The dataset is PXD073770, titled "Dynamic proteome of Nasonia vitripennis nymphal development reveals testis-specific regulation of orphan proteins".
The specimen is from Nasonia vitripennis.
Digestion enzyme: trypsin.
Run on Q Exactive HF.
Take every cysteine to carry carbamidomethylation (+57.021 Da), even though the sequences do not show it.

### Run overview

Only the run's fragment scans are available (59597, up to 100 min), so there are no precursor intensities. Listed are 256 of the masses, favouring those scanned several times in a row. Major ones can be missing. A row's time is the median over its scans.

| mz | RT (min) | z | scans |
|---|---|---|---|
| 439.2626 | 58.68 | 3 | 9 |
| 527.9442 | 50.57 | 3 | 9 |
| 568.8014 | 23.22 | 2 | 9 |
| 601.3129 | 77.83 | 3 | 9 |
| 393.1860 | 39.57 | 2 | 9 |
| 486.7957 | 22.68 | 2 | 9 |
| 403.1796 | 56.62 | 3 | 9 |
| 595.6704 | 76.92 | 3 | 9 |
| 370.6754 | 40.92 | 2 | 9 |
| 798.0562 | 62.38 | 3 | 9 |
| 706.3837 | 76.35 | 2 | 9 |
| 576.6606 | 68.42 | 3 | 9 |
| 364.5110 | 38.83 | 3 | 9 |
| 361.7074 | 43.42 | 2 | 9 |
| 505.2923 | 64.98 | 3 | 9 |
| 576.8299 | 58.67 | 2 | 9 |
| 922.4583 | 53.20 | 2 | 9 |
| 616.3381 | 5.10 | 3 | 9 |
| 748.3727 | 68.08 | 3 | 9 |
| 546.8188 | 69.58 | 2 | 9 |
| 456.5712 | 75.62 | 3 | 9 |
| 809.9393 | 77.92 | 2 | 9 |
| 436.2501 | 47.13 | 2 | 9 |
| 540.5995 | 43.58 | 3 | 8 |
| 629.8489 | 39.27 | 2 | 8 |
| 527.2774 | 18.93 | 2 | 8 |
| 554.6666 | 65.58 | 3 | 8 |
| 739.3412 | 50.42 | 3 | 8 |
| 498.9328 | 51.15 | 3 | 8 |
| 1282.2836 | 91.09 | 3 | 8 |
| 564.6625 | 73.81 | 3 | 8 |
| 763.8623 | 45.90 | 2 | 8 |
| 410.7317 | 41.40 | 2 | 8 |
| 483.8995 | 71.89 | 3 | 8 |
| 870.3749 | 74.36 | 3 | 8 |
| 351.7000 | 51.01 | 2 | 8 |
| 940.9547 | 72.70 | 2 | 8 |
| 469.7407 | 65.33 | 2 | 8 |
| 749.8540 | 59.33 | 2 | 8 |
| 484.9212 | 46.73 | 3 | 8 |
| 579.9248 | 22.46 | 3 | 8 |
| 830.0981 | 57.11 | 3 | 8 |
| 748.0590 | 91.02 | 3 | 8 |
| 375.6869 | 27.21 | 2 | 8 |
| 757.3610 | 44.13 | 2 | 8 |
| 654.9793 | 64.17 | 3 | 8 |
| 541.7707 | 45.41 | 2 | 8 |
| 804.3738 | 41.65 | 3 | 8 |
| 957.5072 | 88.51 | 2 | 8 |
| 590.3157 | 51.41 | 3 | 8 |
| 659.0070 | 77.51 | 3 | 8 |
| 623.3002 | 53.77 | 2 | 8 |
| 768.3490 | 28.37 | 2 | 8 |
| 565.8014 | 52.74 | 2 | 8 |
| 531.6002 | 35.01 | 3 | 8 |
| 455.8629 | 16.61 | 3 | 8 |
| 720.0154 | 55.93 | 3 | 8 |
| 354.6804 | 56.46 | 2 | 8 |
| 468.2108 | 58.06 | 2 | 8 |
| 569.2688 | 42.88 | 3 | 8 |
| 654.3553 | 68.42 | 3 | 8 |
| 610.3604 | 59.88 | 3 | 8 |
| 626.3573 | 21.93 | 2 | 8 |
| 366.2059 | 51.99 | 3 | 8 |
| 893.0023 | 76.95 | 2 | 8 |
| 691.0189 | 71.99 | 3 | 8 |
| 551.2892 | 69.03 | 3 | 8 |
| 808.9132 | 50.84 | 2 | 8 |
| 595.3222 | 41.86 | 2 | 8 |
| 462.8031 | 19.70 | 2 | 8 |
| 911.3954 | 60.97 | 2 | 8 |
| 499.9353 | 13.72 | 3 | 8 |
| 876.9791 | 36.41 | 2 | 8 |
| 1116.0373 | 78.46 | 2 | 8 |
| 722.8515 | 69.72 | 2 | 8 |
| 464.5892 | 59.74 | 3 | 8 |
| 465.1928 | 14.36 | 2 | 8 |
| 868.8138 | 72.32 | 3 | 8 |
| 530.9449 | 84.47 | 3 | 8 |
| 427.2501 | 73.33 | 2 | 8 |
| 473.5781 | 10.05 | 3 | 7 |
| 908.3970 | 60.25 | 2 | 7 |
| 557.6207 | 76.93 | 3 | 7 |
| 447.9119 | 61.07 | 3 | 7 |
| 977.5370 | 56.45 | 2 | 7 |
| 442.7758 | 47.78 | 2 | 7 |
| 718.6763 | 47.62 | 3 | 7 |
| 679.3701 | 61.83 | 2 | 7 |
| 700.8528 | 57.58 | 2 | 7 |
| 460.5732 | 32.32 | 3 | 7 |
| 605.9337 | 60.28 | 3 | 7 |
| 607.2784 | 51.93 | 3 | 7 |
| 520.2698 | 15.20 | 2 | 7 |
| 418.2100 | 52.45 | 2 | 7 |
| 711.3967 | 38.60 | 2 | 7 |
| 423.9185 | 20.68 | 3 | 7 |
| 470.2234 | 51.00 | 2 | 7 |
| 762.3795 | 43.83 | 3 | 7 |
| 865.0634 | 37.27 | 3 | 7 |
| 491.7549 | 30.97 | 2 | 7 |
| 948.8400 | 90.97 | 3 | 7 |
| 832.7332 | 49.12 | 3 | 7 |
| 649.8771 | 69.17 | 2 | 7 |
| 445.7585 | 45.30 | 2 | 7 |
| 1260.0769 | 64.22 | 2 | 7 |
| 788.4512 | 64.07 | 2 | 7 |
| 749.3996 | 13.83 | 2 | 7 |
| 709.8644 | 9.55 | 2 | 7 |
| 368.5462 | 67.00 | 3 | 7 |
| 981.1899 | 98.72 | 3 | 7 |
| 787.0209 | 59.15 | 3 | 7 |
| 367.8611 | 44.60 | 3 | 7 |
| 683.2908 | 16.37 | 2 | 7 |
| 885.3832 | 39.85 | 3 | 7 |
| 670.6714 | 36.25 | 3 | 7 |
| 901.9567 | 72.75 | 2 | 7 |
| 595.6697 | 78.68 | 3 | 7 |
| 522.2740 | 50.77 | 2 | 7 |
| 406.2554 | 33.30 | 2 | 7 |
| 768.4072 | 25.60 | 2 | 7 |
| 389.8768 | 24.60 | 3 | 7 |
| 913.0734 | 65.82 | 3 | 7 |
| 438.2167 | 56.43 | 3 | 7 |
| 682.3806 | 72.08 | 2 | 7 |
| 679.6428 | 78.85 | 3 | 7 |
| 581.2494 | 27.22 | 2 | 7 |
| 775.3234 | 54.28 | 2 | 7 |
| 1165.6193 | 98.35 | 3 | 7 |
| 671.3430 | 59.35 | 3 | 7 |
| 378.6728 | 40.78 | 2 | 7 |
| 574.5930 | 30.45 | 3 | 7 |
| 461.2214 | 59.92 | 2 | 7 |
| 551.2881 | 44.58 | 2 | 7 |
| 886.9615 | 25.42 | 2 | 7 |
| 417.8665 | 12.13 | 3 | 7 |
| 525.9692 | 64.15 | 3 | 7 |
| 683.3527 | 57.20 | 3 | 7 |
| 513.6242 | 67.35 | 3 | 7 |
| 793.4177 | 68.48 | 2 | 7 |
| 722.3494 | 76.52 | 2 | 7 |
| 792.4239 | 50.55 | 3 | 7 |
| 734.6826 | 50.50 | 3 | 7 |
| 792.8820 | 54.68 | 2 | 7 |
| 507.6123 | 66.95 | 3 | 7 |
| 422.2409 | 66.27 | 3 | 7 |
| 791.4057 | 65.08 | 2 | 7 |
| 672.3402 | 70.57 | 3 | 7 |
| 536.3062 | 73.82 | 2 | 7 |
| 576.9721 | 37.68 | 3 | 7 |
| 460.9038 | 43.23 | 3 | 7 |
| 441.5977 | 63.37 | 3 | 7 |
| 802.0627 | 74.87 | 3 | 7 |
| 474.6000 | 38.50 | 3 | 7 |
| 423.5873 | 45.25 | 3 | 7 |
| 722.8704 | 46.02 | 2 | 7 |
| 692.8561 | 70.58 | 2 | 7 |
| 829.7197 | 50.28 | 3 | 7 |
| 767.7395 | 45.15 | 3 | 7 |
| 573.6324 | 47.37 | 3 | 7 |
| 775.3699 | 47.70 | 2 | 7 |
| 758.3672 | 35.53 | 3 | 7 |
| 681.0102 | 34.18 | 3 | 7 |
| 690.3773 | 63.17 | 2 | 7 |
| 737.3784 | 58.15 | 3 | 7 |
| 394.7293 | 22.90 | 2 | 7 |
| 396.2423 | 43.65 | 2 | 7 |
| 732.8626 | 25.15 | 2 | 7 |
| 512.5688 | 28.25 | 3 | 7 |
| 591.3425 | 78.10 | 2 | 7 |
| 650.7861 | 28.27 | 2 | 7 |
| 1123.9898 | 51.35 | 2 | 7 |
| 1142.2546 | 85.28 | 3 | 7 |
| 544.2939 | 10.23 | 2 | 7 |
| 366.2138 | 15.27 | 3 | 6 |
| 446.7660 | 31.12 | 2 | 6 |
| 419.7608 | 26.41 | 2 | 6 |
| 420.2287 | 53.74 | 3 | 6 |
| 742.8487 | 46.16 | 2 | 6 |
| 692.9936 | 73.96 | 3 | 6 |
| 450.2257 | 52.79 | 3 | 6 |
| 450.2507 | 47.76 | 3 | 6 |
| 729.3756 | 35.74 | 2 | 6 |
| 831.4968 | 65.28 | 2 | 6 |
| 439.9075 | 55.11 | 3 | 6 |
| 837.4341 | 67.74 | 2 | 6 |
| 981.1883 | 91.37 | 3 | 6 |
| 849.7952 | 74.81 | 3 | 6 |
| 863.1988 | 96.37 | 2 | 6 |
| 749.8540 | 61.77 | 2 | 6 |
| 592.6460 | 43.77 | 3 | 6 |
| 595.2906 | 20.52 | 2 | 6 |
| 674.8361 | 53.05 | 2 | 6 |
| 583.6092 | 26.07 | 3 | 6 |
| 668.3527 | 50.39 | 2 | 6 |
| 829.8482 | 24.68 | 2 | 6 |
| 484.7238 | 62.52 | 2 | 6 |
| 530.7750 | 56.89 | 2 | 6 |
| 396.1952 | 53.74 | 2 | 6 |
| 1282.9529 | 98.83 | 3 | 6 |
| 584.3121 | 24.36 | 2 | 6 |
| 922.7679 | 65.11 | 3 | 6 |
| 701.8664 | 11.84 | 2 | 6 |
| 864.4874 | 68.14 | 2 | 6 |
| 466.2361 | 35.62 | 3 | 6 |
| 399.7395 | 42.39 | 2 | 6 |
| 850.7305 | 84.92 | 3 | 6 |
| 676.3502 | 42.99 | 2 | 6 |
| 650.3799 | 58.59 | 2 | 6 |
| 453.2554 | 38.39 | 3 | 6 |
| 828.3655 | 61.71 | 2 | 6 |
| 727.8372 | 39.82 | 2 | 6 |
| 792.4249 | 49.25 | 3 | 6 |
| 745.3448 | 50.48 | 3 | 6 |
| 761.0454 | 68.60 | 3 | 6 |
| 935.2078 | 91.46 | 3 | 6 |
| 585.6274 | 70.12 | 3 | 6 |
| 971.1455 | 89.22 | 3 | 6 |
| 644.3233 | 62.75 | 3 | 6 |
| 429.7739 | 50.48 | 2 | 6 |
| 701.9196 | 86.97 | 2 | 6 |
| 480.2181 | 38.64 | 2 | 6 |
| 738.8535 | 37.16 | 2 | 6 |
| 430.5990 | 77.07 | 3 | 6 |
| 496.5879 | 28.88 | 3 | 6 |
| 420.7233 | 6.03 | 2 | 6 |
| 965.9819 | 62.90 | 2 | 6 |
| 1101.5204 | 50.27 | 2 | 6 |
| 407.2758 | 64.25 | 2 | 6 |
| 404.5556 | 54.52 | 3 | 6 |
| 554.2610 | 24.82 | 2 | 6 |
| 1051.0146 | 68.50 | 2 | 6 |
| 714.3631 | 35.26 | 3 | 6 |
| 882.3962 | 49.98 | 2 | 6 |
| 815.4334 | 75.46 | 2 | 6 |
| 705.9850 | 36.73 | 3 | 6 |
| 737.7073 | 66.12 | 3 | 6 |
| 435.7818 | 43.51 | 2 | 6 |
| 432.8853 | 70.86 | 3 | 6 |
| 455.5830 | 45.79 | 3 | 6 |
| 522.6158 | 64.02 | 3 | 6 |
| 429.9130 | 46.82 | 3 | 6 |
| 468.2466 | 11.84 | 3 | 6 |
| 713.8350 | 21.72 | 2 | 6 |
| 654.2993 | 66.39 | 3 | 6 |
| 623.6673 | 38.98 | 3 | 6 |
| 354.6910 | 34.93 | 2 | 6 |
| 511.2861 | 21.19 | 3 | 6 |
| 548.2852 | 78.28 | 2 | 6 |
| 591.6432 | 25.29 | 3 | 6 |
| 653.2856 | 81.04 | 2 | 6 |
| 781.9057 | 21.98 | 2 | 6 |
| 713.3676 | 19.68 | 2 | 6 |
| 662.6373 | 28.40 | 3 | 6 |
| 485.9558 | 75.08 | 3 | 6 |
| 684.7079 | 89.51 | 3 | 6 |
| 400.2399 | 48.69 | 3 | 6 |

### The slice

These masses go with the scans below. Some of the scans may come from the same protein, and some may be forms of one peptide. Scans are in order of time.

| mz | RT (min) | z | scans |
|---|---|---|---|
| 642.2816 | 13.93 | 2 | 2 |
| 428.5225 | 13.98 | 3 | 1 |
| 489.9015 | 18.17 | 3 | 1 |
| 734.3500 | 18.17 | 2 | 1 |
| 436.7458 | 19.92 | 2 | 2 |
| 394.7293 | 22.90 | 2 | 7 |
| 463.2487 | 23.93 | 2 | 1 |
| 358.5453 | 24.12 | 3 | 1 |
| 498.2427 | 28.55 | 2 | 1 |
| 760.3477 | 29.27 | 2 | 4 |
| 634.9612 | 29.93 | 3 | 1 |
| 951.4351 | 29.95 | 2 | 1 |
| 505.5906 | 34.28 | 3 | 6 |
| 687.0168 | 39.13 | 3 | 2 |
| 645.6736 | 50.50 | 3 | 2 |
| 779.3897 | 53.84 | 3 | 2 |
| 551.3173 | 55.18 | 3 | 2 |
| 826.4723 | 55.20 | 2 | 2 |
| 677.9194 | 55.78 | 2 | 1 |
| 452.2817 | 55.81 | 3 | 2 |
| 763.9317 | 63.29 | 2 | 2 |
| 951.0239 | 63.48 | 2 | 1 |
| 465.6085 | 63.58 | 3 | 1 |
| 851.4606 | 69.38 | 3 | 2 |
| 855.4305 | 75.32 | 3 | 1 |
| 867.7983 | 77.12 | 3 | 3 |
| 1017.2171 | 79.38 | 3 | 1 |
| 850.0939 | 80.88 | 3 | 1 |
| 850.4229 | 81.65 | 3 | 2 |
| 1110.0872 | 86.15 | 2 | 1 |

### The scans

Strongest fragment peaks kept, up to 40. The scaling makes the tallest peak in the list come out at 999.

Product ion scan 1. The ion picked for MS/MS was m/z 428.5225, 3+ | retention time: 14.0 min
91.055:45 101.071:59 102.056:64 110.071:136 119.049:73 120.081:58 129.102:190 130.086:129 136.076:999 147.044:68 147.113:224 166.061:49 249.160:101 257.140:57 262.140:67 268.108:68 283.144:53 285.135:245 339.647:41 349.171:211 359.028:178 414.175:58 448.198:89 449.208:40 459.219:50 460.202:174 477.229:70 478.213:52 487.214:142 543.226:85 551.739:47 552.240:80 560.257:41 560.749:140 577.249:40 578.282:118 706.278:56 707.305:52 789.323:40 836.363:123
Fragment matches:
- 147.11: y1+
- 262.14: y2+
- 349.17: y3+
- 477.23: y4+
- 578.28: y5+
- 836.36: y7+
- 487.21: y8++
- 560.75: y9++
- 448.20: b3+
- 706.28: b5+
- 129.10: y1-H2O+
- 130.09: y1-NH3+
- 459.22: y4-H2O+
- 460.20: y4-NH3+
- 478.21: y8-H2O++
- 551.74: y9-H2O++
- 552.24: y9-NH3++
- 789.32: b6-H2O+
- 283.14: a2+
- 257.14: int. FH-CO
- 285.14: int. FH
- 414.18: int. FHE
- 101.07: immonium Q
- 102.06: immonium E
- 110.07: immonium H
- 120.08: immonium F
- 136.08: immonium Y
Likeliest peptide: YFHEETQSDK
Confidence in the match: 0.99
Source protein: C-1-tetrahydrofolate synthase, cytoplasmic (A0A7M7QCK2)

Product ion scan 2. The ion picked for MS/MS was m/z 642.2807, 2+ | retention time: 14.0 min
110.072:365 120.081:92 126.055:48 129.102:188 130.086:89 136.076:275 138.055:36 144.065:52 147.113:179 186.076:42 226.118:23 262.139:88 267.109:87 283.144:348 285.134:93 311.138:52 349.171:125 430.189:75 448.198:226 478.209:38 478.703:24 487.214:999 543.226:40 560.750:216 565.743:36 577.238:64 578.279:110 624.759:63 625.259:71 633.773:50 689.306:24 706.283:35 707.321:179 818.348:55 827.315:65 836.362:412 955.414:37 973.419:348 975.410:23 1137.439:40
The same neutral mass as scan 1, at another charge and at about the same time. The peaks in common include scan 1's b5+, y1+, y2+, y3+, y5+, y7+, y8++ and y9++.
Fragment matches:
- 147.11: y1+
- 262.14: y2+
- 349.17: y3+
- 578.28: y5+
- 707.32: y6+
- 836.36: y7+
- 973.42: y8+
- 487.21: y8++
- 560.75: y9++
- 311.14: b2+
- 448.20: b3+
- 577.24: b4+
- 706.28: b5+
- 1137.44: b9+
- 129.10: y1-H2O+
- 130.09: y1-NH3+
- 689.31: y6-H2O+
- 818.35: y7-H2O+
- 955.41: y8-H2O+
- 478.21: y8-H2O++
- 478.70: y8-NH3++
- 430.19: b3-H2O+
- 283.14: a2+
- 633.77: parent-NH3++
- 267.11: int. HE
- 285.13: int. FH
- 110.07: immonium H
- 120.08: immonium F
- 136.08: immonium Y
Likeliest peptide: YFHEETQSDK
Confidence in the match: 0.99
Source protein: C-1-tetrahydrofolate synthase, cytoplasmic (A0A7M7QCK2)

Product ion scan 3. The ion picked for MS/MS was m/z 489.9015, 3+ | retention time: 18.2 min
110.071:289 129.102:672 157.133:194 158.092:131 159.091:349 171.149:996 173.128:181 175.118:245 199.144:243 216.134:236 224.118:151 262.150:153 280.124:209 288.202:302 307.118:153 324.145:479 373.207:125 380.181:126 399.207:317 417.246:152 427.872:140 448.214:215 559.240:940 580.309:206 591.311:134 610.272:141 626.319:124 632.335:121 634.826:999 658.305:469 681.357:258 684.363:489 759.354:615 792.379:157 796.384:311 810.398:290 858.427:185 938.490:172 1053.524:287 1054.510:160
Fragment matches:
- 175.12: y1+
- 262.15: y2+
- 399.21: y3+
- 559.24: y4+
- 280.12: y4++
- 658.31: y5+
- 759.35: y6+
- 380.18: y6++
- 858.43: y7+
- 427.87: y11+++
- 324.15: b2+
- 610.27: b5+
- 158.09: y1-NH3+
- 792.38: b7-H2O+
- 373.21: int. ATVT
- 110.07: immonium H
- 159.09: immonium W
Likeliest peptide: WHNATVTVCHSR
Confidence in the match: 0.99
Source protein: C-1-tetrahydrofolate synthase, cytoplasmic (A0A7M7QCK2)

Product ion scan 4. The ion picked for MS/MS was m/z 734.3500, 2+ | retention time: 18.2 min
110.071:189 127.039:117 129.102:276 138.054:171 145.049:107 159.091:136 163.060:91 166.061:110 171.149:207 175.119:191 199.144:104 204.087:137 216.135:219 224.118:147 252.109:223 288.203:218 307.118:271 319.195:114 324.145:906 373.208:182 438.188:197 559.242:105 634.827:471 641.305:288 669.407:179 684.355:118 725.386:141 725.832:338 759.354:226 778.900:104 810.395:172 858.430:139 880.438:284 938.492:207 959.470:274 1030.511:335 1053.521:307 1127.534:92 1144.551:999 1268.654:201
The same neutral mass as scan 3, in a different charge state and at about the same time. Shared peaks include that scan's b2+, y1+, y4+, y6+ and y7+.
Fragment matches:
- 175.12: y1+
- 559.24: y4+
- 759.35: y6+
- 858.43: y7+
- 959.47: y8+
- 1030.51: y9+
- 1144.55: y10+
- 641.31: y11++
- 324.15: b2+
- 438.19: b3+
- 810.40: b7+
- 1127.53: y10-NH3+
- 725.83: parent-NH3++
- 252.11: int. HN
- 373.21: int. ATVT
- 110.07: immonium H
- 159.09: immonium W
Likeliest peptide: WHNATVTVCHSR
Confidence in the match: 0.99
Source protein: C-1-tetrahydrofolate synthase, cytoplasmic (A0A7M7QCK2)

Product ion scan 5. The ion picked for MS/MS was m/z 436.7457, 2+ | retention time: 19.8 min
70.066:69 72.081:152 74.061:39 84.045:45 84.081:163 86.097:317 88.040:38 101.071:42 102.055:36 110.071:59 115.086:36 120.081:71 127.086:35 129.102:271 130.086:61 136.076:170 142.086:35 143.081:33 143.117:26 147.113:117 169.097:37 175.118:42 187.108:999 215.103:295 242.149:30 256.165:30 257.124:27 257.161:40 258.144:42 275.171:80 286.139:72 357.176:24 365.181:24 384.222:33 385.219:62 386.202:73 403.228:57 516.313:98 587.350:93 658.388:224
Fragment matches:
- 147.11: y1+
- 275.17: y2+
- 403.23: y3+
- 516.31: y4+
- 587.35: y5+
- 658.39: y6+
- 215.10: b2+
- 286.14: b3+
- 357.18: b4+
- 129.10: y1-H2O+
- 130.09: y1-NH3+
- 257.16: y2-H2O+
- 385.22: y3-H2O+
- 386.20: y3-NH3+
- 88.04: a1+
- 187.11: a2+
- 258.14: a3+
- 115.09: int. AA-CO
- 143.08: int. AA
- 242.15: int. IQ
- 256.17: int. AAI
- 257.12: int. QQ
- 384.22: int. AAIQ
- 72.08: immonium V
- 84.05: immonium Q-NH3
- 84.08: immonium K-NH3
- 86.10: immonium L/I
- 101.07: immonium Q
Likeliest peptide: DVAAIQQK
Confidence in the match: 0.99
Source protein: C-1-tetrahydrofolate synthase, cytoplasmic (A0A7M7QCK2)

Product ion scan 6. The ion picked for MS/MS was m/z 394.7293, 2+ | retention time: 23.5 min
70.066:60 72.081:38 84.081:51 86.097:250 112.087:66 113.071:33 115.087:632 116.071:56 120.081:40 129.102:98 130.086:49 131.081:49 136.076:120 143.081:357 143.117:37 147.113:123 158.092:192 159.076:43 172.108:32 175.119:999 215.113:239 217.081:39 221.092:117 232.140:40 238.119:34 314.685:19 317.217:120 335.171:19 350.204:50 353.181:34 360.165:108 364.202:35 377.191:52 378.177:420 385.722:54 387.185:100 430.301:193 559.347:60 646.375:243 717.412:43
Fragment matches:
- 147.11: y1+
- 317.22: y3+
- 430.30: y4+
- 559.35: y5+
- 646.38: y6+
- 717.41: y7+
- 143.08: b2+
- 129.10: y1-H2O+
- 130.09: y1-NH3+
- 314.69: y6-H2O++
- 350.20: y7-H2O++
- 115.09: a2+
- 385.72: parent-H2O++
- 131.08: int. AS-CO
- 159.08: int. AS
- 217.08: int. SE
- 387.19: int. SEIG
- 84.08: immonium K-NH3
- 86.10: immonium L/I
Likeliest peptide: AASEIGIK
Confidence in the match: 0.99
Source protein: C-1-tetrahydrofolate synthase, cytoplasmic (A0A7M7QCK2)

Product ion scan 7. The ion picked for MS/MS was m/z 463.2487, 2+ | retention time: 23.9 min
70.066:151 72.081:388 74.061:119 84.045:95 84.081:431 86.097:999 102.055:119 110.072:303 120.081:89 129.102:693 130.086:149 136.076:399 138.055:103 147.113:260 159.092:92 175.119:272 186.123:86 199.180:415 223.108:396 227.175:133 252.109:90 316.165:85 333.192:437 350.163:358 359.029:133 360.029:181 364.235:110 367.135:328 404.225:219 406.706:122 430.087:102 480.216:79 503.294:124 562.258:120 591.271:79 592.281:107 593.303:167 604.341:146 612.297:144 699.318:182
Fragment matches:
- 147.11: y1+
- 333.19: y2+
- 562.26: y4+
- 699.32: y5+
- 350.16: y5++
- 406.71: y6++
- 227.18: b2+
- 364.24: b3+
- 593.30: b5+
- 129.10: y1-H2O+
- 130.09: y1-NH3+
- 316.17: y2-NH3+
- 199.18: a2+
- 252.11: int. HN
- 367.14: int. HND
- 480.22: int. LHND
- 84.08: immonium K-NH3
- 86.10: immonium L/I
- 110.07: immonium H
- 159.09: immonium W
Likeliest peptide: LLHNDWK
Confidence in the match: 0.99
Source protein: C-1-tetrahydrofolate synthase, cytoplasmic (A0A7M7QCK2)
Likely interfering peptide: KPVGDDVATVTQR/3 at m/z 462.58, with y1+ 175.12, y3+ 404.23, y4+ 503.29, y5+ 604.34, b6+ 612.30

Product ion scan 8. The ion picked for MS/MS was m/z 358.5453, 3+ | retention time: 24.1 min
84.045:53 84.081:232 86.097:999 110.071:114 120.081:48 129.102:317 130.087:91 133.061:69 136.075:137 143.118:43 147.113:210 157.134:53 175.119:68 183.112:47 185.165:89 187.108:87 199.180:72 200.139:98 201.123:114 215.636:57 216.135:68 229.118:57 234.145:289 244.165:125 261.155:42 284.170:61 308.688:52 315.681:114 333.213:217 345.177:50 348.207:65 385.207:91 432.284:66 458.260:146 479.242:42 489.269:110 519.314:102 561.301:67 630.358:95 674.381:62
Fragment matches:
- 147.11: y1+
- 234.15: y2+
- 333.21: y3+
- 432.28: y4+
- 519.31: y5+
- 308.69: y6++
- 345.18: b3+
- 458.26: b4+
- 129.10: y1-H2O+
- 130.09: y1-NH3+
- 216.14: y2-H2O+
- 187.11: int. SV
- 201.12: int. DL-CO
- 229.12: int. DL
- 84.08: immonium K-NH3
- 86.10: immonium L/I
Likeliest peptide: TKDLPSVVSK
Confidence in the match: 0.99
Source protein: C-1-tetrahydrofolate synthase, cytoplasmic (A0A7M7QCK2)

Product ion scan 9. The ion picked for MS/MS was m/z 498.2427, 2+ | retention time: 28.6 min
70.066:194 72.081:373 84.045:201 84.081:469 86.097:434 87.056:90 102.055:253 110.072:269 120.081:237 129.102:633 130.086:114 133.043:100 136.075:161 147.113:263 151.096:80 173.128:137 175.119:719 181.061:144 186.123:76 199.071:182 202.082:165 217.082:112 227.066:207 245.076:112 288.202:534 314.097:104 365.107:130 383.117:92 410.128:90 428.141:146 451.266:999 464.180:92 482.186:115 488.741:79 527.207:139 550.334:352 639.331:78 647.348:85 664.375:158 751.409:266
Fragment matches:
- 175.12: y1+
- 288.20: y2+
- 451.27: y3+
- 550.33: y4+
- 664.38: y5+
- 751.41: y6+
- 245.08: b2+
- 647.35: y5-NH3+
- 227.07: b2-H2O+
- 314.10: b3-H2O+
- 428.14: b4-H2O+
- 527.21: b5-H2O+
- 102.06: a1+
- 217.08: a2+
- 202.08: int. SN
- 72.08: immonium V
- 84.05: immonium E-H2O
- 86.10: immonium L/I
- 87.06: immonium N
- 136.08: immonium Y
Likeliest peptide: EDSNVYIR
Confidence in the match: 0.99
Source protein: C-1-tetrahydrofolate synthase, cytoplasmic (A0A7M7QCK2)

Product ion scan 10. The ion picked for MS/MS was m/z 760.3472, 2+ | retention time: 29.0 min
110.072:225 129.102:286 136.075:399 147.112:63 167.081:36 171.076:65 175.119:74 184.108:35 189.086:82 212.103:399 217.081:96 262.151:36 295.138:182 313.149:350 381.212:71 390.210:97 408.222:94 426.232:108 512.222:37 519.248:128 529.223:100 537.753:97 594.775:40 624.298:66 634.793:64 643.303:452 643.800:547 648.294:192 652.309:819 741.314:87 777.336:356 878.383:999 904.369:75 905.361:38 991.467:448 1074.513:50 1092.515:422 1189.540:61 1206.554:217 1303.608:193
Fragment matches:
- 175.12: y1+
- 262.15: y2+
- 390.21: y3+
- 519.25: y4+
- 648.29: y5+
- 777.34: y6+
- 878.38: y7+
- 991.47: y8+
- 1092.52: y9+
- 1206.55: y10+
- 1303.61: y11+
- 652.31: y11++
- 217.08: b2+
- 529.22: b5+
- 1074.51: y9-H2O+
- 537.75: y9-H2O++
- 1189.54: y10-NH3+
- 594.78: y10-H2O++
- 643.30: y11-H2O++
- 643.80: y11-NH3++
- 624.30: b6-H2O+
- 189.09: a2+
- 184.11: int. PN-CO
- 212.10: int. PN
- 295.14: int. PNT-H2O
- 313.15: int. PNT
- 426.23: int. PNTL
Likeliest peptide: TDPNTLTEEEQSR
Confidence in the match: 0.99
Source protein: C-1-tetrahydrofolate synthase, cytoplasmic (A0A7M7QCK2)

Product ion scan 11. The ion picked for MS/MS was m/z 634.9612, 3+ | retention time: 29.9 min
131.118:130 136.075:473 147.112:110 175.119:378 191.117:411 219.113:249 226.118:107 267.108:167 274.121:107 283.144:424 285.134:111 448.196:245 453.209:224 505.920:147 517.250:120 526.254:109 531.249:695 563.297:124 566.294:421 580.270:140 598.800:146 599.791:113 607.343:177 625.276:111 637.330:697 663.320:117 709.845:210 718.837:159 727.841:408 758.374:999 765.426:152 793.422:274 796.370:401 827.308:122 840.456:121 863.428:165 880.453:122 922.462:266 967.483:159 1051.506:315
Fragment matches:
- 175.12: y1+
- 453.21: y3+
- 566.29: y4+
- 637.33: y5+
- 765.43: y6+
- 880.45: y7+
- 967.48: y8+
- 598.80: y10++
- 663.32: y11++
- 727.84: y12++
- 796.37: y13++
- 531.25: y13+++
- 580.27: y14+++
- 448.20: b3+
- 863.43: y7-NH3+
- 718.84: y12-H2O++
- 283.14: a2+
- 267.11: int. HE
- 285.13: int. FH
- 136.08: immonium Y
Likeliest peptide: YFHEETQSDKALYDR selected as M+1
Confidence in the match: 0.99
Source protein: C-1-tetrahydrofolate synthase, cytoplasmic (A0A7M7QCK2)

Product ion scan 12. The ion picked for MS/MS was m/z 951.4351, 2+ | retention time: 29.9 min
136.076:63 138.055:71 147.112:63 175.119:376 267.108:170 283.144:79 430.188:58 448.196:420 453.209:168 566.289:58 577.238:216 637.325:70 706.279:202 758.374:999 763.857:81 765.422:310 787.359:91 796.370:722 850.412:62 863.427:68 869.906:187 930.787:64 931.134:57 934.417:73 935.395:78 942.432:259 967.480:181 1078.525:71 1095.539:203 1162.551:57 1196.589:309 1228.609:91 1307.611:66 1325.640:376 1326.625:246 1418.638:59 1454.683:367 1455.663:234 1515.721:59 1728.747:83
Compared with scan 2, the neutral mass is about 618.31 Da heavier. Recurring here: that scan's b3+, b4+ and b5+. Shifted by that mass: scan 2's y1+ to 765.42 (y6+ here), y3+ to 967.48 (y8+ here), y5+ to 1196.59 (y10+ here), y6+ to 1325.64 (y11+ here), y7+ to 1454.68 (y12+ here).
Fragment matches:
- 175.12: y1+
- 453.21: y3+
- 566.29: y4+
- 637.33: y5+
- 765.42: y6+
- 967.48: y8+
- 1095.54: y9+
- 1196.59: y10+
- 1325.64: y11+
- 1454.68: y12+
- 796.37: y13++
- 869.91: y14++
- 448.20: b3+
- 577.24: b4+
- 706.28: b5+
- 935.40: b7+
- 863.43: y7-NH3+
- 1078.53: y9-NH3+
- 1307.61: y11-H2O+
- 787.36: y13-H2O++
- 430.19: b3-H2O+
- 283.14: a2+
- 942.43: parent-H2O++
- 267.11: int. HE
- 136.08: immonium Y
Likeliest peptide: YFHEETQSDKALYDR
Confidence in the match: 0.99
Source protein: C-1-tetrahydrofolate synthase, cytoplasmic (A0A7M7QCK2)

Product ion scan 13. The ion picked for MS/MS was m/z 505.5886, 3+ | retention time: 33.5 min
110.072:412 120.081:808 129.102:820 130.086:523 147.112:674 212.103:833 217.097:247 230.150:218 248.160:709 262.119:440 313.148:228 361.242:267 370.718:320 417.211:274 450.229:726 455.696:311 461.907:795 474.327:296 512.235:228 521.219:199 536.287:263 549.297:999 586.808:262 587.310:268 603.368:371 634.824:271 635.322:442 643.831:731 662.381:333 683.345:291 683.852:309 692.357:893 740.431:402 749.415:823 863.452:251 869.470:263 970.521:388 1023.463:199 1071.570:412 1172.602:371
Fragment matches:
- 147.11: y1+
- 248.16: y2+
- 361.24: y3+
- 474.33: y4+
- 603.37: y5+
- 740.43: y6+
- 370.72: y6++
- 869.47: y7+
- 970.52: y8+
- 1071.57: y9+
- 536.29: y9++
- 1172.60: y10+
- 586.81: y10++
- 643.83: y11++
- 692.36: y12++
- 461.91: y12+++
- 521.22: b9++
- 129.10: y1-H2O+
- 130.09: y1-NH3+
- 230.15: y2-H2O+
- 634.82: y11-H2O++
- 635.32: y11-NH3++
- 683.35: y12-H2O++
- 683.85: y12-NH3++
- 212.10: int. PN
- 313.15: int. PNT
- 110.07: immonium H
- 587.31: y10++ 13C
Likeliest peptide: MPNTTTEHELLTK
Confidence in the match: 0.99
Source protein: C-1-tetrahydrofolate synthase, cytoplasmic (A0A7M7QCK2)
Likely interfering peptide: FNSLVTSSR/2 at m/z 505.77, with b2+ 262.12, y4+ 450.23, y5+ 549.30, y6+ 662.38, y7+ 749.42, y8+ 863.45

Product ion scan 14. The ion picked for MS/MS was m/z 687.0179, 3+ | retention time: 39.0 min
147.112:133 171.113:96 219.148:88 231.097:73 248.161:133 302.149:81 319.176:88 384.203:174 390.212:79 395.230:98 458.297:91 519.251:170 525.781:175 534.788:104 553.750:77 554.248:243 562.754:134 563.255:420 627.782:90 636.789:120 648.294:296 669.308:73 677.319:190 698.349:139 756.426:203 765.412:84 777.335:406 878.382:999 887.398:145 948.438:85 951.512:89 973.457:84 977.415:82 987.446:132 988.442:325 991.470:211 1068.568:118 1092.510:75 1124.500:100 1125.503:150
Compared with scan 10, the neutral mass is about 539.35 Da heavier. Recurring here: that scan's y3+, y4+, y5+, y6+, y7+, y8+ and y9+. Moved by the same mass: scan 10's b2+ to 756.43 (b7+ here), b5+ to 1068.57 (b10+ here).
Fragment matches:
- 390.21: y3+
- 519.25: y4+
- 648.29: y5+
- 777.34: y6+
- 878.38: y7+
- 991.47: y8+
- 1092.51: y9+
- 171.11: b2+
- 756.43: b7+
- 1068.57: b10+
- 534.79: b10++
- 973.46: y8-H2O+
- 395.23: b4-NH3+
- 525.78: b10-H2O++
- 231.10: int. TE
Likeliest peptide: LGIQKTDPNTLTEEEQSR
Confidence in the match: 0.99
Source protein: C-1-tetrahydrofolate synthase, cytoplasmic (A0A7M7QCK2)

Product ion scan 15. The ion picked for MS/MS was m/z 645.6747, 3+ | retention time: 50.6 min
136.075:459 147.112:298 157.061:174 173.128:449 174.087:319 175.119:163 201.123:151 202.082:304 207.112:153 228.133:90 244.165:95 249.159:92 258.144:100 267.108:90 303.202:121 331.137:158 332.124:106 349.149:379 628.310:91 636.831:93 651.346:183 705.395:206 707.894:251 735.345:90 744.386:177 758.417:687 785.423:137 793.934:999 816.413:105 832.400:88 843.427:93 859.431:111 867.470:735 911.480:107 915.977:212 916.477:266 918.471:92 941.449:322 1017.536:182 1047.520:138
Fragment matches:
- 147.11: y1+
- 303.20: y3+
- 705.40: y7+
- 1017.54: y10+
- 651.35: y12++
- 707.89: y13++
- 758.42: y14++
- 793.93: y15++
- 867.47: y16++
- 202.08: b2+
- 349.15: b3+
- 918.47: b8+
- 785.42: y15-NH3++
- 331.14: b3-H2O+
- 332.12: b3-NH3+
- 174.09: a2+
Likeliest peptide: NSFATLRQPSQGPTFGVK
Confidence in the match: 0.99
Source protein: C-1-tetrahydrofolate synthase, cytoplasmic (A0A7M7QCK2)

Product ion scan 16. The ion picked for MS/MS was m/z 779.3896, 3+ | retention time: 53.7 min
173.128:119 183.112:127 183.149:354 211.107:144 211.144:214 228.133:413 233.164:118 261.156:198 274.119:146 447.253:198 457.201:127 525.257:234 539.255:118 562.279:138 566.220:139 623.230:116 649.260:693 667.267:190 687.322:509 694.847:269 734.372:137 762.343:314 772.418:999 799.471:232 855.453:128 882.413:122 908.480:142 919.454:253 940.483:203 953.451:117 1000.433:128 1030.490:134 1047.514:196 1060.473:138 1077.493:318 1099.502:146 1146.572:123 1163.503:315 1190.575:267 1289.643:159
Fragment matches:
- 261.16: y2+
- 447.25: y4+
- 562.28: y5+
- 772.42: y7+
- 919.45: y8+
- 1047.51: y9+
- 1146.57: y10+
- 940.48: y17++
- 228.13: b2+
- 457.20: b4+
- 1077.49: b10+
- 539.26: b10++
- 1190.58: b11+
- 1289.64: b12+
- 855.45: y8-CH4SO+
- 1030.49: y9-NH3+
- 908.48: y17-CH4SO++
- 211.11: b2-NH3+
- 1060.47: b10-NH3+
- 183.15: int. PL-CO
- 211.14: int. PL
Likeliest peptide: LNNDPDTHGIIVQM[Oxidation]PLDSVNK
Confidence in the match: 0.99
Source protein: C-1-tetrahydrofolate synthase, cytoplasmic (A0A7M7QCK2)

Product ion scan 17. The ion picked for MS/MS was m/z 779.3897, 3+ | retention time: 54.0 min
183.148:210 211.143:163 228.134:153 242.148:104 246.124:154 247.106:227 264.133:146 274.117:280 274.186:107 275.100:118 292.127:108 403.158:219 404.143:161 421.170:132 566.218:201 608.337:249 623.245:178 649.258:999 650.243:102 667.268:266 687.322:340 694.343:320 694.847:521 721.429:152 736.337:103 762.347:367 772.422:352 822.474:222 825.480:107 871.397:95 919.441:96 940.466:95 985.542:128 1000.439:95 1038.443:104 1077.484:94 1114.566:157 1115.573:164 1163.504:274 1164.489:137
Same precursor as scan 16 and at about the same time. The peaks in common include scan 16's b2+, b10+, y7+, y8+ and y17++.
Fragment matches:
- 772.42: y7+
- 919.44: y8+
- 940.47: y17++
- 228.13: b2+
- 1077.48: b10+
Likeliest peptide: LNNDPDTHGIIVQM[Oxidation]PLDSVNK
Confidence in the match: 0.90
Source protein: C-1-tetrahydrofolate synthase, cytoplasmic (A0A7M7QCK2)

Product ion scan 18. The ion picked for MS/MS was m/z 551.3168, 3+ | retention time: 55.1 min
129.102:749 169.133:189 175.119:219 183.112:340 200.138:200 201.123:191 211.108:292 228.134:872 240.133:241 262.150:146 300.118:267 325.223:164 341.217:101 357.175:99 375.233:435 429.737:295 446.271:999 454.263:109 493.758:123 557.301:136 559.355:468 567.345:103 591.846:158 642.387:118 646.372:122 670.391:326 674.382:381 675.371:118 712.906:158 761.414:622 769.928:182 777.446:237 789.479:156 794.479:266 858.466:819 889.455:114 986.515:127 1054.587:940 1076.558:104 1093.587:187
Fragment matches:
- 175.12: y1+
- 262.15: y2+
- 375.23: y3+
- 446.27: y4+
- 559.36: y5+
- 674.38: y6+
- 761.41: y7+
- 858.47: y8+
- 429.74: y8++
- 1054.59: y10+
- 591.85: y11++
- 712.91: y13++
- 769.93: y14++
- 228.13: b2+
- 341.22: b3+
- 794.48: b7+
- 1093.59: b10+
- 211.11: b2-NH3+
- 777.45: b7-NH3+
- 1076.56: b10-NH3+
- 200.14: a2+
- 183.11: int. IS-H2O
- 201.12: int. IS
- 300.12: int. PSD
- 325.22: int. KPV
- 357.18: int. NLE
- 454.26: int. EKPV
Likeliest peptide: LNLEKPVPSDIAISR
Confidence in the match: 0.99
Source protein: C-1-tetrahydrofolate synthase, cytoplasmic (A0A7M7QCK2)

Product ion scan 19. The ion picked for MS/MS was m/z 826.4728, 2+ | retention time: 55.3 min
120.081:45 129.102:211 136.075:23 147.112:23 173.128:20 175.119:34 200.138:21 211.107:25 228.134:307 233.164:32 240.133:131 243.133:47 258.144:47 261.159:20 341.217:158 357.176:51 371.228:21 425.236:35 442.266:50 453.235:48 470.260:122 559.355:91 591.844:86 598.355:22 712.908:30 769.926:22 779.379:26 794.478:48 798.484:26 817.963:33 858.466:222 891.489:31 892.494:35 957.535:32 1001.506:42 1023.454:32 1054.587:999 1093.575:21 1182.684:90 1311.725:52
Same neutral mass as scan 18, at another charge and at about the same time. Recurring here: that scan's b7+, y1+, y5+, y8+, y10+, y11++, y13++ and y14++.
Fragment matches:
- 175.12: y1+
- 559.36: y5+
- 858.47: y8+
- 957.54: y9+
- 1054.59: y10+
- 1182.68: y11+
- 591.84: y11++
- 1311.73: y12+
- 712.91: y13++
- 769.93: y14++
- 228.13: b2+
- 341.22: b3+
- 470.26: b4+
- 598.36: b5+
- 794.48: b7+
- 211.11: b2-NH3+
- 453.24: b4-NH3+
- 200.14: a2+
- 442.27: a4+
- 817.96: parent-NH3++
- 240.13: int. EK-H2O
- 243.13: int. LE
- 258.14: int. EK
- 357.18: int. NLE
- 371.23: int. LEK
Likeliest peptide: LNLEKPVPSDIAISR
Confidence in the match: 0.99
Source protein: C-1-tetrahydrofolate synthase, cytoplasmic (A0A7M7QCK2)

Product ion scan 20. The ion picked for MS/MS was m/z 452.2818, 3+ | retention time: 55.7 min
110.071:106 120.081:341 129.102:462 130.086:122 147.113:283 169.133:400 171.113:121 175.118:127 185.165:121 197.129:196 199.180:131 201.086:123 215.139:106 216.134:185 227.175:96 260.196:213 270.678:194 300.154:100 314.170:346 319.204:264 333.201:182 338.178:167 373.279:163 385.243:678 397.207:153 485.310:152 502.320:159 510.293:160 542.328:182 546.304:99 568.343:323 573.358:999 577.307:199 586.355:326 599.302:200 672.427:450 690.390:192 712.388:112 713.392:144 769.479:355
Fragment matches:
- 147.11: y1+
- 260.20: y2+
- 373.28: y3+
- 502.32: y4+
- 573.36: y5+
- 672.43: y6+
- 769.48: y7+
- 385.24: y7++
- 216.13: b2+
- 485.31: b5+
- 586.36: b6+
- 129.10: y1-H2O+
- 130.09: y1-NH3+
- 568.34: b6-H2O+
- 333.20: b7-H2O++
- 169.13: int. PV-CO
- 171.11: int. VA
- 197.13: int. PV
- 199.18: int. LL-CO
- 201.09: int. AE
- 227.18: int. LL
- 300.15: int. VAE
- 314.17: int. AEL
- 397.21: int. PVAE
- 510.29: int. PVAEL
Likeliest peptide: SKIVGTPVAELLK
Confidence in the match: 0.99
Source protein: C-1-tetrahydrofolate synthase, cytoplasmic (A0A7M7QCK2)

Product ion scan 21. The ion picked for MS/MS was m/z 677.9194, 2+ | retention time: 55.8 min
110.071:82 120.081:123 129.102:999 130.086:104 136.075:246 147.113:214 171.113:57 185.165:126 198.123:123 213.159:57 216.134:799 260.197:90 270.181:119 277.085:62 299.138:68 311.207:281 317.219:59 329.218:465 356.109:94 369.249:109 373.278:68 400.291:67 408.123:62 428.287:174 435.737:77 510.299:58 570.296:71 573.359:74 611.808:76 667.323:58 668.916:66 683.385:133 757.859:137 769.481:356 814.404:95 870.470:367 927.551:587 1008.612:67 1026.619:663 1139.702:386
The same neutral mass as scan 20, in a different charge state and at about the same time. Recurring here: that scan's b2+, y1+, y2+, y3+, y5+ and y7+.
Fragment matches:
- 147.11: y1+
- 260.20: y2+
- 373.28: y3+
- 573.36: y5+
- 769.48: y7+
- 927.55: y9+
- 1026.62: y10+
- 1139.70: y11+
- 216.13: b2+
- 329.22: b3+
- 428.29: b4+
- 129.10: y1-H2O+
- 130.09: y1-NH3+
- 1008.61: y10-H2O+
- 198.12: b2-H2O+
- 311.21: b3-H2O+
- 400.29: a4+
- 668.92: parent-H2O++
- 171.11: int. VA
- 185.17: int. IV-CO
- 213.16: int. IV
- 270.18: int. IVG
Likeliest peptide: SKIVGTPVAELLK
Confidence in the match: 0.99
Source protein: C-1-tetrahydrofolate synthase, cytoplasmic (A0A7M7QCK2)

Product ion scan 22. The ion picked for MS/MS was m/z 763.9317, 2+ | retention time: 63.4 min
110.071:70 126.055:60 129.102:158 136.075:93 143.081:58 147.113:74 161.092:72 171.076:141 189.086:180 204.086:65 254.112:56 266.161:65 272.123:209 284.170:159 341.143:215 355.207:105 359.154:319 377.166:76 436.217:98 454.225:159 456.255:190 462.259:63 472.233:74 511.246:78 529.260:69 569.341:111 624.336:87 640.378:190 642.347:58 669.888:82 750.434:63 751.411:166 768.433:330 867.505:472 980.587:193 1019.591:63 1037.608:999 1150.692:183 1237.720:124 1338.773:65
Fragment matches:
- 147.11: y1+
- 284.17: y2+
- 355.21: y3+
- 456.26: y4+
- 569.34: y5+
- 640.38: y6+
- 768.43: y7+
- 867.51: y8+
- 980.59: y9+
- 1037.61: y10+
- 1150.69: y11+
- 1237.72: y12+
- 1338.77: y13+
- 669.89: y13++
- 189.09: b2+
- 377.17: b4+
- 129.10: y1-H2O+
- 266.16: y2-H2O+
- 751.41: y7-NH3+
- 1019.59: y10-H2O+
- 171.08: b2-H2O+
- 272.12: b3-H2O+
- 359.15: b4-H2O+
- 529.26: b6-H2O+
- 642.35: b7-H2O+
- 161.09: a2+
- 110.07: immonium H
Likeliest peptide: STTSLGLVQALTAHK
Confidence in the match: 0.99
Source protein: C-1-tetrahydrofolate synthase, cytoplasmic (A0A7M7QCK2)

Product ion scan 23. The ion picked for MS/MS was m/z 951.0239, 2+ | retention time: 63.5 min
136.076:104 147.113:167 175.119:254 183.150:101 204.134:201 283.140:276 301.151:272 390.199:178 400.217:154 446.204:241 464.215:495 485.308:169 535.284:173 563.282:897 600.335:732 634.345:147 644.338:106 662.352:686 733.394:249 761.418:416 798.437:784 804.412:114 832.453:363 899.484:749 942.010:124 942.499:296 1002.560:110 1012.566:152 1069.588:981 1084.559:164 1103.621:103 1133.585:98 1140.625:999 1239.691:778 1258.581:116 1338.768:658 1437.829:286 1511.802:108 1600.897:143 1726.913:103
Fragment matches:
- 147.11: y1+
- 204.13: y2+
- 390.20: y4+
- 600.34: y6+
- 798.44: y8+
- 899.48: y9+
- 1012.57: y10+
- 1069.59: y11+
- 1140.63: y12+
- 1239.69: y13+
- 1338.77: y14+
- 1437.83: y15+
- 1600.90: y16+
- 301.15: b3+
- 464.22: b4+
- 563.28: b5+
- 662.35: b6+
- 761.42: b7+
- 832.45: b8+
- 1002.56: b10+
- 283.14: b3-H2O+
- 446.20: b4-H2O+
- 644.34: b6-H2O+
- 535.28: a5+
- 942.01: parent-H2O++
- 136.08: immonium Y
Likeliest peptide: DGKYVVVAGITPTPLGEGK
Confidence in the match: 0.99
Source protein: C-1-tetrahydrofolate synthase, cytoplasmic (A0A7M7QCK2)

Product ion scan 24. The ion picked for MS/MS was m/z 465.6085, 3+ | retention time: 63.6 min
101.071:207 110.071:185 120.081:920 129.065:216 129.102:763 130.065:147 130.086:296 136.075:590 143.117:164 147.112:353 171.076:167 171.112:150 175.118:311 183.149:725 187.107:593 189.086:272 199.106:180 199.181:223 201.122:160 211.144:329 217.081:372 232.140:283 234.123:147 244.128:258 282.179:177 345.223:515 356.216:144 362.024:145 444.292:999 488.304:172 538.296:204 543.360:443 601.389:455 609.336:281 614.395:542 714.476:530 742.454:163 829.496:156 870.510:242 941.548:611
Fragment matches:
- 175.12: y1+
- 232.14: y2+
- 345.22: y3+
- 444.29: y4+
- 543.36: y5+
- 614.40: y6+
- 742.45: y7+
- 870.51: y9+
- 941.55: y10+
- 244.13: b3+
- 282.18: int. PIA
- 538.30: int. PIAGAQ
- 101.07: immonium Q
Likeliest peptide: SGVPIAGAQAVVLGR
Confidence in the match: 0.99
Source protein: C-1-tetrahydrofolate synthase, cytoplasmic (A0A7M7QCK2)

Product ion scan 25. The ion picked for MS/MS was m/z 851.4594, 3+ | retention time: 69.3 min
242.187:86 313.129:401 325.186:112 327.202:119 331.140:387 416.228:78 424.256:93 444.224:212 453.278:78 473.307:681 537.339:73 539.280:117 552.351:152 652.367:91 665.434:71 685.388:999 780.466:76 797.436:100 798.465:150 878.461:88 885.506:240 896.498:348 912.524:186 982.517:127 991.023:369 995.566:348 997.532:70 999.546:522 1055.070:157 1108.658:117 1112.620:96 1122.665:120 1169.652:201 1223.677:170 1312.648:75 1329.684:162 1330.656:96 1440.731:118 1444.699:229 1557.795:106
Fragment matches:
- 473.31: y4+
- 685.39: y6+
- 798.47: y7+
- 885.51: y8+
- 999.55: y9+
- 1112.62: y10+
- 1169.65: y11+
- 1329.68: y12+
- 1444.70: y13+
- 1557.80: y14+
- 878.46: y16++
- 991.02: y19++
- 1055.07: y20++
- 331.14: b3+
- 444.22: b4+
- 797.44: b8+
- 896.50: b9+
- 995.57: b10+
- 1108.66: b11+
- 1223.68: b12+
- 1440.73: b14+
- 780.47: y7-H2O+
- 982.52: y9-NH3+
- 1312.65: y12-NH3+
- 313.13: b3-H2O+
- 416.23: a4+
- 242.19: int. IK
- 325.19: int. PGAV
- 327.20: int. PTK
- 424.26: int. PGAVV
- 537.34: int. PGAVVI
- 539.28: int. PDPTK
Likeliest peptide: GSWIKPGAVVIDCGINSIPDPTKK
Confidence in the match: 0.99
Source protein: C-1-tetrahydrofolate synthase, cytoplasmic (A0A7M7QCK2)

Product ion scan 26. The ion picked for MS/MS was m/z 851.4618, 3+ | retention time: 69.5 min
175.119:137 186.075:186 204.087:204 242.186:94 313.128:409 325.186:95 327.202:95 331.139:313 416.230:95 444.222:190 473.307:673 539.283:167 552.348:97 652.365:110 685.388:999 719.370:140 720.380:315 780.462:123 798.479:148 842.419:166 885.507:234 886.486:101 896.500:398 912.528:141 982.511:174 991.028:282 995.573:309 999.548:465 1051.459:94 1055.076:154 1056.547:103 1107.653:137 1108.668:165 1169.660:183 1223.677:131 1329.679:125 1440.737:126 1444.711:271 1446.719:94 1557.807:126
Same precursor as scan 25 and at about the same time. Recurring here: that scan's y8+, y9+, y11+, y12+, y13+, y14+, y19++ and y20++.
Fragment matches:
- 473.31: y4+
- 685.39: y6+
- 798.48: y7+
- 885.51: y8+
- 999.55: y9+
- 1169.66: y11+
- 1329.68: y12+
- 1444.71: y13+
- 1557.81: y14+
- 991.03: y19++
- 1055.08: y20++
- 331.14: b3+
- 444.22: b4+
- 896.50: b9+
- 995.57: b10+
- 1108.67: b11+
- 1223.68: b12+
- 1440.74: b14+
- 780.46: y7-H2O+
- 982.51: y9-NH3+
- 313.13: b3-H2O+
- 416.23: a4+
- 242.19: int. IK
- 325.19: int. PGAV
- 327.20: int. PTK
- 539.28: int. PDPTK
Likeliest peptide: GSWIKPGAVVIDCGINSIPDPTKK
Confidence in the match: 0.90
Source protein: C-1-tetrahydrofolate synthase, cytoplasmic (A0A7M7QCK2)

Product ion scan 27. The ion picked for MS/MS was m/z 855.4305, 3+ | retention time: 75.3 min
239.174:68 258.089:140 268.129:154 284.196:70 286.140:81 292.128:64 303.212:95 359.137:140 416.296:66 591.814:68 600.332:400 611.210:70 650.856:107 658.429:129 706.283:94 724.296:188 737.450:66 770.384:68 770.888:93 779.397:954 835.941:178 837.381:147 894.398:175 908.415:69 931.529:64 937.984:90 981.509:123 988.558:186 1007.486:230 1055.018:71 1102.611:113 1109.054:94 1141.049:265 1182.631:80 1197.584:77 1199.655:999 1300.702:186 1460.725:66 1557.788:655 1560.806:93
Fragment matches:
- 303.21: y2+
- 416.30: y3+
- 658.43: y5+
- 931.53: y7+
- 988.56: y8+
- 1102.61: y9+
- 1199.66: y10+
- 600.33: y10++
- 1300.70: y11+
- 650.86: y11++
- 1460.73: y12+
- 1557.79: y13+
- 779.40: y13++
- 835.94: y14++
- 937.98: y16++
- 981.51: y17++
- 1055.02: y18++
- 1141.05: y20++
- 1197.58: y21++
- 284.20: b3+
- 894.40: b9+
- 1007.49: b10+
- 1182.63: y10-NH3+
- 591.81: y10-NH3++
- 770.38: y13-H2O++
- 770.89: y13-NH3++
- 258.09: int. PC
- 286.14: int. IGD
- 292.13: int. SGF
- 359.14: int. PCT
Likeliest peptide: VAIGDM[Oxidation]SGFLPCTPNGCIELIKR
Confidence in the match: 0.99
Source protein: C-1-tetrahydrofolate synthase, cytoplasmic (A0A7M7QCK2)

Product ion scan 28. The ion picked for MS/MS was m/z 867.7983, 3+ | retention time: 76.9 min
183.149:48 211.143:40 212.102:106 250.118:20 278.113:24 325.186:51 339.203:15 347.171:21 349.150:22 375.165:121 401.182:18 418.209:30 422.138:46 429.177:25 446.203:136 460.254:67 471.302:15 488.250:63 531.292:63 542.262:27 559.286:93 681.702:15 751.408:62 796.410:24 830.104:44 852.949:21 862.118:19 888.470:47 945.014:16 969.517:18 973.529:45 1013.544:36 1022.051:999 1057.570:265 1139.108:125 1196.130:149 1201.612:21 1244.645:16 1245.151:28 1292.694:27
Fragment matches:
- 751.41: y6+
- 796.41: y14++
- 852.95: y15++
- 888.47: y16++
- 945.01: y17++
- 973.53: y18++
- 1022.05: y19++
- 1057.57: y20++
- 1139.11: y21++
- 1196.13: y22++
- 1244.65: y23++
- 830.10: y23+++
- 211.14: b2+
- 325.19: b3+
- 488.25: b4+
- 559.29: b5+
- 969.52: b19++
- 1013.54: y19-NH3++
- 542.26: b5-NH3+
- 183.15: a2+
- 460.25: a4+
- 531.29: a5+
- 862.12: parent-NH3+++
- 212.10: int. PN
- 250.12: int. NY-CO
- 278.11: int. NY
- 339.20: int. APGL
- 349.15: int. NYA
- 375.17: int. PNY
- 446.20: int. PNYA
- 1245.15: y23++ 13C
Likeliest peptide: LPNYAPGLAIVQVGGREDSNVYIR
Confidence in the match: 0.99
Source protein: C-1-tetrahydrofolate synthase, cytoplasmic (A0A7M7QCK2)

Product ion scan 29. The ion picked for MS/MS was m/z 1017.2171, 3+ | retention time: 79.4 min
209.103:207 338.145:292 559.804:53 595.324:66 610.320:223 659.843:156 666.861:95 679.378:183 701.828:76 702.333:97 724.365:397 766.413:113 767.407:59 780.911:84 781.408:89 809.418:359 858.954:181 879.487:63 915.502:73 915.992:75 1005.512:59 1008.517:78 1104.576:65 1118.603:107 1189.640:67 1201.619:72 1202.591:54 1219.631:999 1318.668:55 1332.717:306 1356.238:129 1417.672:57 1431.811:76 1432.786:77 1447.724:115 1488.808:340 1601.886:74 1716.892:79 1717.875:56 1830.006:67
Fragment matches:
- 679.38: y6+
- 766.41: y7+
- 879.49: y8+
- 1219.63: y11+
- 610.32: y11++
- 1332.72: y12+
- 666.86: y12++
- 1488.81: y14+
- 1601.89: y15+
- 1356.24: y25++
- 209.10: b2+
- 338.15: b3+
- 1005.51: b9+
- 1118.60: b10+
- 559.80: b10++
- 1189.64: b11+
- 595.32: b11++
- 659.84: b12++
- 1447.72: b13+
- 724.37: b13++
- 780.91: b14++
- 809.42: b15++
- 1716.89: b16+
- 858.95: b16++
- 915.50: b17++
- 1104.58: y10-H2O+
- 1201.62: y11-H2O+
- 781.41: b14++ 13C
Likeliest peptide: AHEPKPITMIAEEIGVLPNELSPYGSKK selected as M+1
Confidence in the match: 0.90
Source protein: C-1-tetrahydrofolate synthase, cytoplasmic (A0A7M7QCK2)

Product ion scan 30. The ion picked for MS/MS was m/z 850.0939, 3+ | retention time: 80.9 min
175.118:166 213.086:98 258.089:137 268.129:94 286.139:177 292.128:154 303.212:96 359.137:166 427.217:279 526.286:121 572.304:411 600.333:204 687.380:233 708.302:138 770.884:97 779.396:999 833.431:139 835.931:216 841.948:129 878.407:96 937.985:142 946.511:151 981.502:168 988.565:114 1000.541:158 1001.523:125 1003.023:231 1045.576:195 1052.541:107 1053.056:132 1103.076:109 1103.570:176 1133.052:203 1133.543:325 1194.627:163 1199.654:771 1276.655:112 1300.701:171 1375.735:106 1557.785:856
Compared with scan 27, this peptide measures about 16.01 Da lighter. Shared peaks include scan 27's y10+, y10++, y11+, y13+, y13++, y14++, y16++ and y17++. Shifted by that mass, divided by the ion's charge: that scan's b9+ to 878.41, y20++ to 1133.05.
Fragment matches:
- 175.12: y1+
- 303.21: y2+
- 988.57: y8+
- 1199.65: y10+
- 600.33: y10++
- 1300.70: y11+
- 1557.79: y13+
- 779.40: y13++
- 835.93: y14++
- 937.99: y16++
- 981.50: y17++
- 1133.05: y20++
- 878.41: b9+
- 770.88: y13-NH3++
- 258.09: int. PC
- 286.14: int. IGD
- 292.13: int. SGF
- 359.14: int. PCT
Likeliest peptide: VAIGDMSGFLPCTPNGCIELIKR
Confidence in the match: 0.90
Source protein: C-1-tetrahydrofolate synthase, cytoplasmic (A0A7M7QCK2)

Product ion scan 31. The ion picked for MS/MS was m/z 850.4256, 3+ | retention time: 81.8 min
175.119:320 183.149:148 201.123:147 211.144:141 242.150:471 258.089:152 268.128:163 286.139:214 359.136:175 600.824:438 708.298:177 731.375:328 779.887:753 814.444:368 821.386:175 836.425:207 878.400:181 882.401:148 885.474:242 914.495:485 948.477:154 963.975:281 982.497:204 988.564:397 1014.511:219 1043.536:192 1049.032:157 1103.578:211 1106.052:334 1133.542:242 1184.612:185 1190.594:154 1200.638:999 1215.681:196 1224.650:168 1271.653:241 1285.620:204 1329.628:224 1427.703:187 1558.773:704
Compared with scan 30, the neutral mass is about 1.00 Da heavier. The peaks in common include scan 30's b9+, y1+ and y8+. Moved by the same mass, divided by the ion's charge: scan 30's y10+ to 1200.64, y10++ to 600.82, y13+ to 1558.77, y13++ to 779.89, y14++ to 836.43.
Fragment matches:
- 175.12: y1+
- 988.56: y8+
- 1103.58: y9+
- 1200.64: y10+
- 600.82: y10++
- 731.38: y12++
- 1558.77: y13+
- 779.89: y13++
- 836.43: y14++
- 1133.54: y20++
- 878.40: b9+
- 914.50: y7-NH3+
- 183.15: int. LP-CO
- 211.14: int. LP
- 242.15: int. AIG
- 258.09: int. PC
- 286.14: int. IGD
- 359.14: int. PCT
Likeliest peptide: VAIGDMSGFLPCTPN[Deamidated]GCIELIKR
Confidence in the match: 0.90
Source protein: C-1-tetrahydrofolate synthase, cytoplasmic (A0A7M7QCK2)

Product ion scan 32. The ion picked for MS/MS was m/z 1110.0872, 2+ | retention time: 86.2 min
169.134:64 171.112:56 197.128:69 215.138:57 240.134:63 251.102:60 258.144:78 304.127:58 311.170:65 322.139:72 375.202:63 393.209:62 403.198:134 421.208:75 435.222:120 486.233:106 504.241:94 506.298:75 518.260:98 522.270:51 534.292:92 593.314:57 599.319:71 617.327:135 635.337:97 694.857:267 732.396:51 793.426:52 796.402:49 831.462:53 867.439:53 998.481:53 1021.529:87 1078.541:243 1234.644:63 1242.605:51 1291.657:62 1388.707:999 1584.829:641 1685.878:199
Fragment matches:
- 593.31: y5+
- 793.43: y7+
- 1021.53: y9+
- 1078.54: y10+
- 1234.64: y12+
- 1291.66: y13+
- 1388.71: y14+
- 694.86: y14++
- 1584.83: y16+
- 1685.88: y17+
- 171.11: b2+
- 258.14: b3+
- 421.21: b4+
- 534.29: b5+
- 635.34: b6+
- 732.40: b7+
- 831.46: b8+
- 240.13: b3-H2O+
- 403.20: b4-H2O+
- 617.33: b6-H2O+
- 393.21: a4+
- 506.30: a5+
- 169.13: int. PV-CO
- 197.13: int. PV
- 215.14: int. IT
- 251.10: int. SY
- 304.13: int. ASY-H2O
- 311.17: int. VPGG
- 322.14: int. ASY
- 435.22: int. ASYI
Likeliest peptide: VASYITPVPGGVGPMTVAMLMK
Confidence in the match: 0.99
Source protein: C-1-tetrahydrofolate synthase, cytoplasmic (A0A7M7QCK2)

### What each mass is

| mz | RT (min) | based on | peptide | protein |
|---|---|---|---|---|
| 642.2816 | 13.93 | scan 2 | YFHEETQSDK | C-1-tetrahydrofolate synthase, cytoplasmic (A0A7M7QCK2) |
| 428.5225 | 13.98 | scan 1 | YFHEETQSDK | C-1-tetrahydrofolate synthase, cytoplasmic (A0A7M7QCK2) |
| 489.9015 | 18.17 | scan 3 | WHNATVTVCHSR | C-1-tetrahydrofolate synthase, cytoplasmic (A0A7M7QCK2) |
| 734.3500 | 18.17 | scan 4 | WHNATVTVCHSR | C-1-tetrahydrofolate synthase, cytoplasmic (A0A7M7QCK2) |
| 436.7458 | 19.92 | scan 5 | DVAAIQQK | C-1-tetrahydrofolate synthase, cytoplasmic (A0A7M7QCK2) |
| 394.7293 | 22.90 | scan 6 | AASEIGIK | C-1-tetrahydrofolate synthase, cytoplasmic (A0A7M7QCK2) |
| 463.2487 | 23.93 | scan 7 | LLHNDWK | C-1-tetrahydrofolate synthase, cytoplasmic (A0A7M7QCK2) |
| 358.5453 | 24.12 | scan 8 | TKDLPSVVSK | C-1-tetrahydrofolate synthase, cytoplasmic (A0A7M7QCK2) |
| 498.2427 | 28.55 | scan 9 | EDSNVYIR | C-1-tetrahydrofolate synthase, cytoplasmic (A0A7M7QCK2) |
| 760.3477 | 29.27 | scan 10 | TDPNTLTEEEQSR | C-1-tetrahydrofolate synthase, cytoplasmic (A0A7M7QCK2) |
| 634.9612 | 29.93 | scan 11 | YFHEETQSDKALYDR selected as M+1 | C-1-tetrahydrofolate synthase, cytoplasmic (A0A7M7QCK2) |
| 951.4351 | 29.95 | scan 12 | YFHEETQSDKALYDR | C-1-tetrahydrofolate synthase, cytoplasmic (A0A7M7QCK2) |
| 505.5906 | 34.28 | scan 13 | MPNTTTEHELLTK | C-1-tetrahydrofolate synthase, cytoplasmic (A0A7M7QCK2) |
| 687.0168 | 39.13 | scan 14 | LGIQKTDPNTLTEEEQSR | C-1-tetrahydrofolate synthase, cytoplasmic (A0A7M7QCK2) |
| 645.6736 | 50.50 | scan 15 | NSFATLRQPSQGPTFGVK | C-1-tetrahydrofolate synthase, cytoplasmic (A0A7M7QCK2) |
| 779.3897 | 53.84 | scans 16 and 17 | LNNDPDTHGIIVQM[Oxidation]PLDSVNK | C-1-tetrahydrofolate synthase, cytoplasmic (A0A7M7QCK2) |
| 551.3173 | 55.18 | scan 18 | LNLEKPVPSDIAISR | C-1-tetrahydrofolate synthase, cytoplasmic (A0A7M7QCK2) |
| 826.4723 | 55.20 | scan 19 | LNLEKPVPSDIAISR | C-1-tetrahydrofolate synthase, cytoplasmic (A0A7M7QCK2) |
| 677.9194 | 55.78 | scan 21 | SKIVGTPVAELLK | C-1-tetrahydrofolate synthase, cytoplasmic (A0A7M7QCK2) |
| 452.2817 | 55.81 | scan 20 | SKIVGTPVAELLK | C-1-tetrahydrofolate synthase, cytoplasmic (A0A7M7QCK2) |
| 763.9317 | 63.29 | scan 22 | STTSLGLVQALTAHK | C-1-tetrahydrofolate synthase, cytoplasmic (A0A7M7QCK2) |
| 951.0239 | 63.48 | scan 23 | DGKYVVVAGITPTPLGEGK | C-1-tetrahydrofolate synthase, cytoplasmic (A0A7M7QCK2) |
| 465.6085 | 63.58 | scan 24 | SGVPIAGAQAVVLGR | C-1-tetrahydrofolate synthase, cytoplasmic (A0A7M7QCK2) |
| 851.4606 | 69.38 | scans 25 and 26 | GSWIKPGAVVIDCGINSIPDPTKK | C-1-tetrahydrofolate synthase, cytoplasmic (A0A7M7QCK2) |
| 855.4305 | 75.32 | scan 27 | VAIGDM[Oxidation]SGFLPCTPNGCIELIKR | C-1-tetrahydrofolate synthase, cytoplasmic (A0A7M7QCK2) |
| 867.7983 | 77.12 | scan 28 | LPNYAPGLAIVQVGGREDSNVYIR | C-1-tetrahydrofolate synthase, cytoplasmic (A0A7M7QCK2) |
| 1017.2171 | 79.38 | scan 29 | AHEPKPITMIAEEIGVLPNELSPYGSKK selected as M+1 | C-1-tetrahydrofolate synthase, cytoplasmic (A0A7M7QCK2) |
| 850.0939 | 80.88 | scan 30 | VAIGDMSGFLPCTPNGCIELIKR | C-1-tetrahydrofolate synthase, cytoplasmic (A0A7M7QCK2) |
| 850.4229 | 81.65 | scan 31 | VAIGDMSGFLPCTPN[Deamidated]GCIELIKR | C-1-tetrahydrofolate synthase, cytoplasmic (A0A7M7QCK2) |
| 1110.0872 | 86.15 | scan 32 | VASYITPVPGGVGPMTVAMLMK | C-1-tetrahydrofolate synthase, cytoplasmic (A0A7M7QCK2) |

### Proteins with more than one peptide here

- Scans 1, 2, 3, 4, 5, 6, 7, 8, 9, 10, 11, 12, 13, 14, 15, 16, 17, 18, 19, 20, 21, 22, 23, 24, 25, 26, 27, 28, 29, 30, 31 and 32: 23 peptides of C-1-tetrahydrofolate synthase, cytoplasmic (A0A7M7QCK2). These scans cover residues 40-71, 76-83, 89-101, 105-125, 152-224, 240-263, 280-301, 314-320, 326-368, 384-417, 420-437, 480-494 and 516-533 of its 951 residues.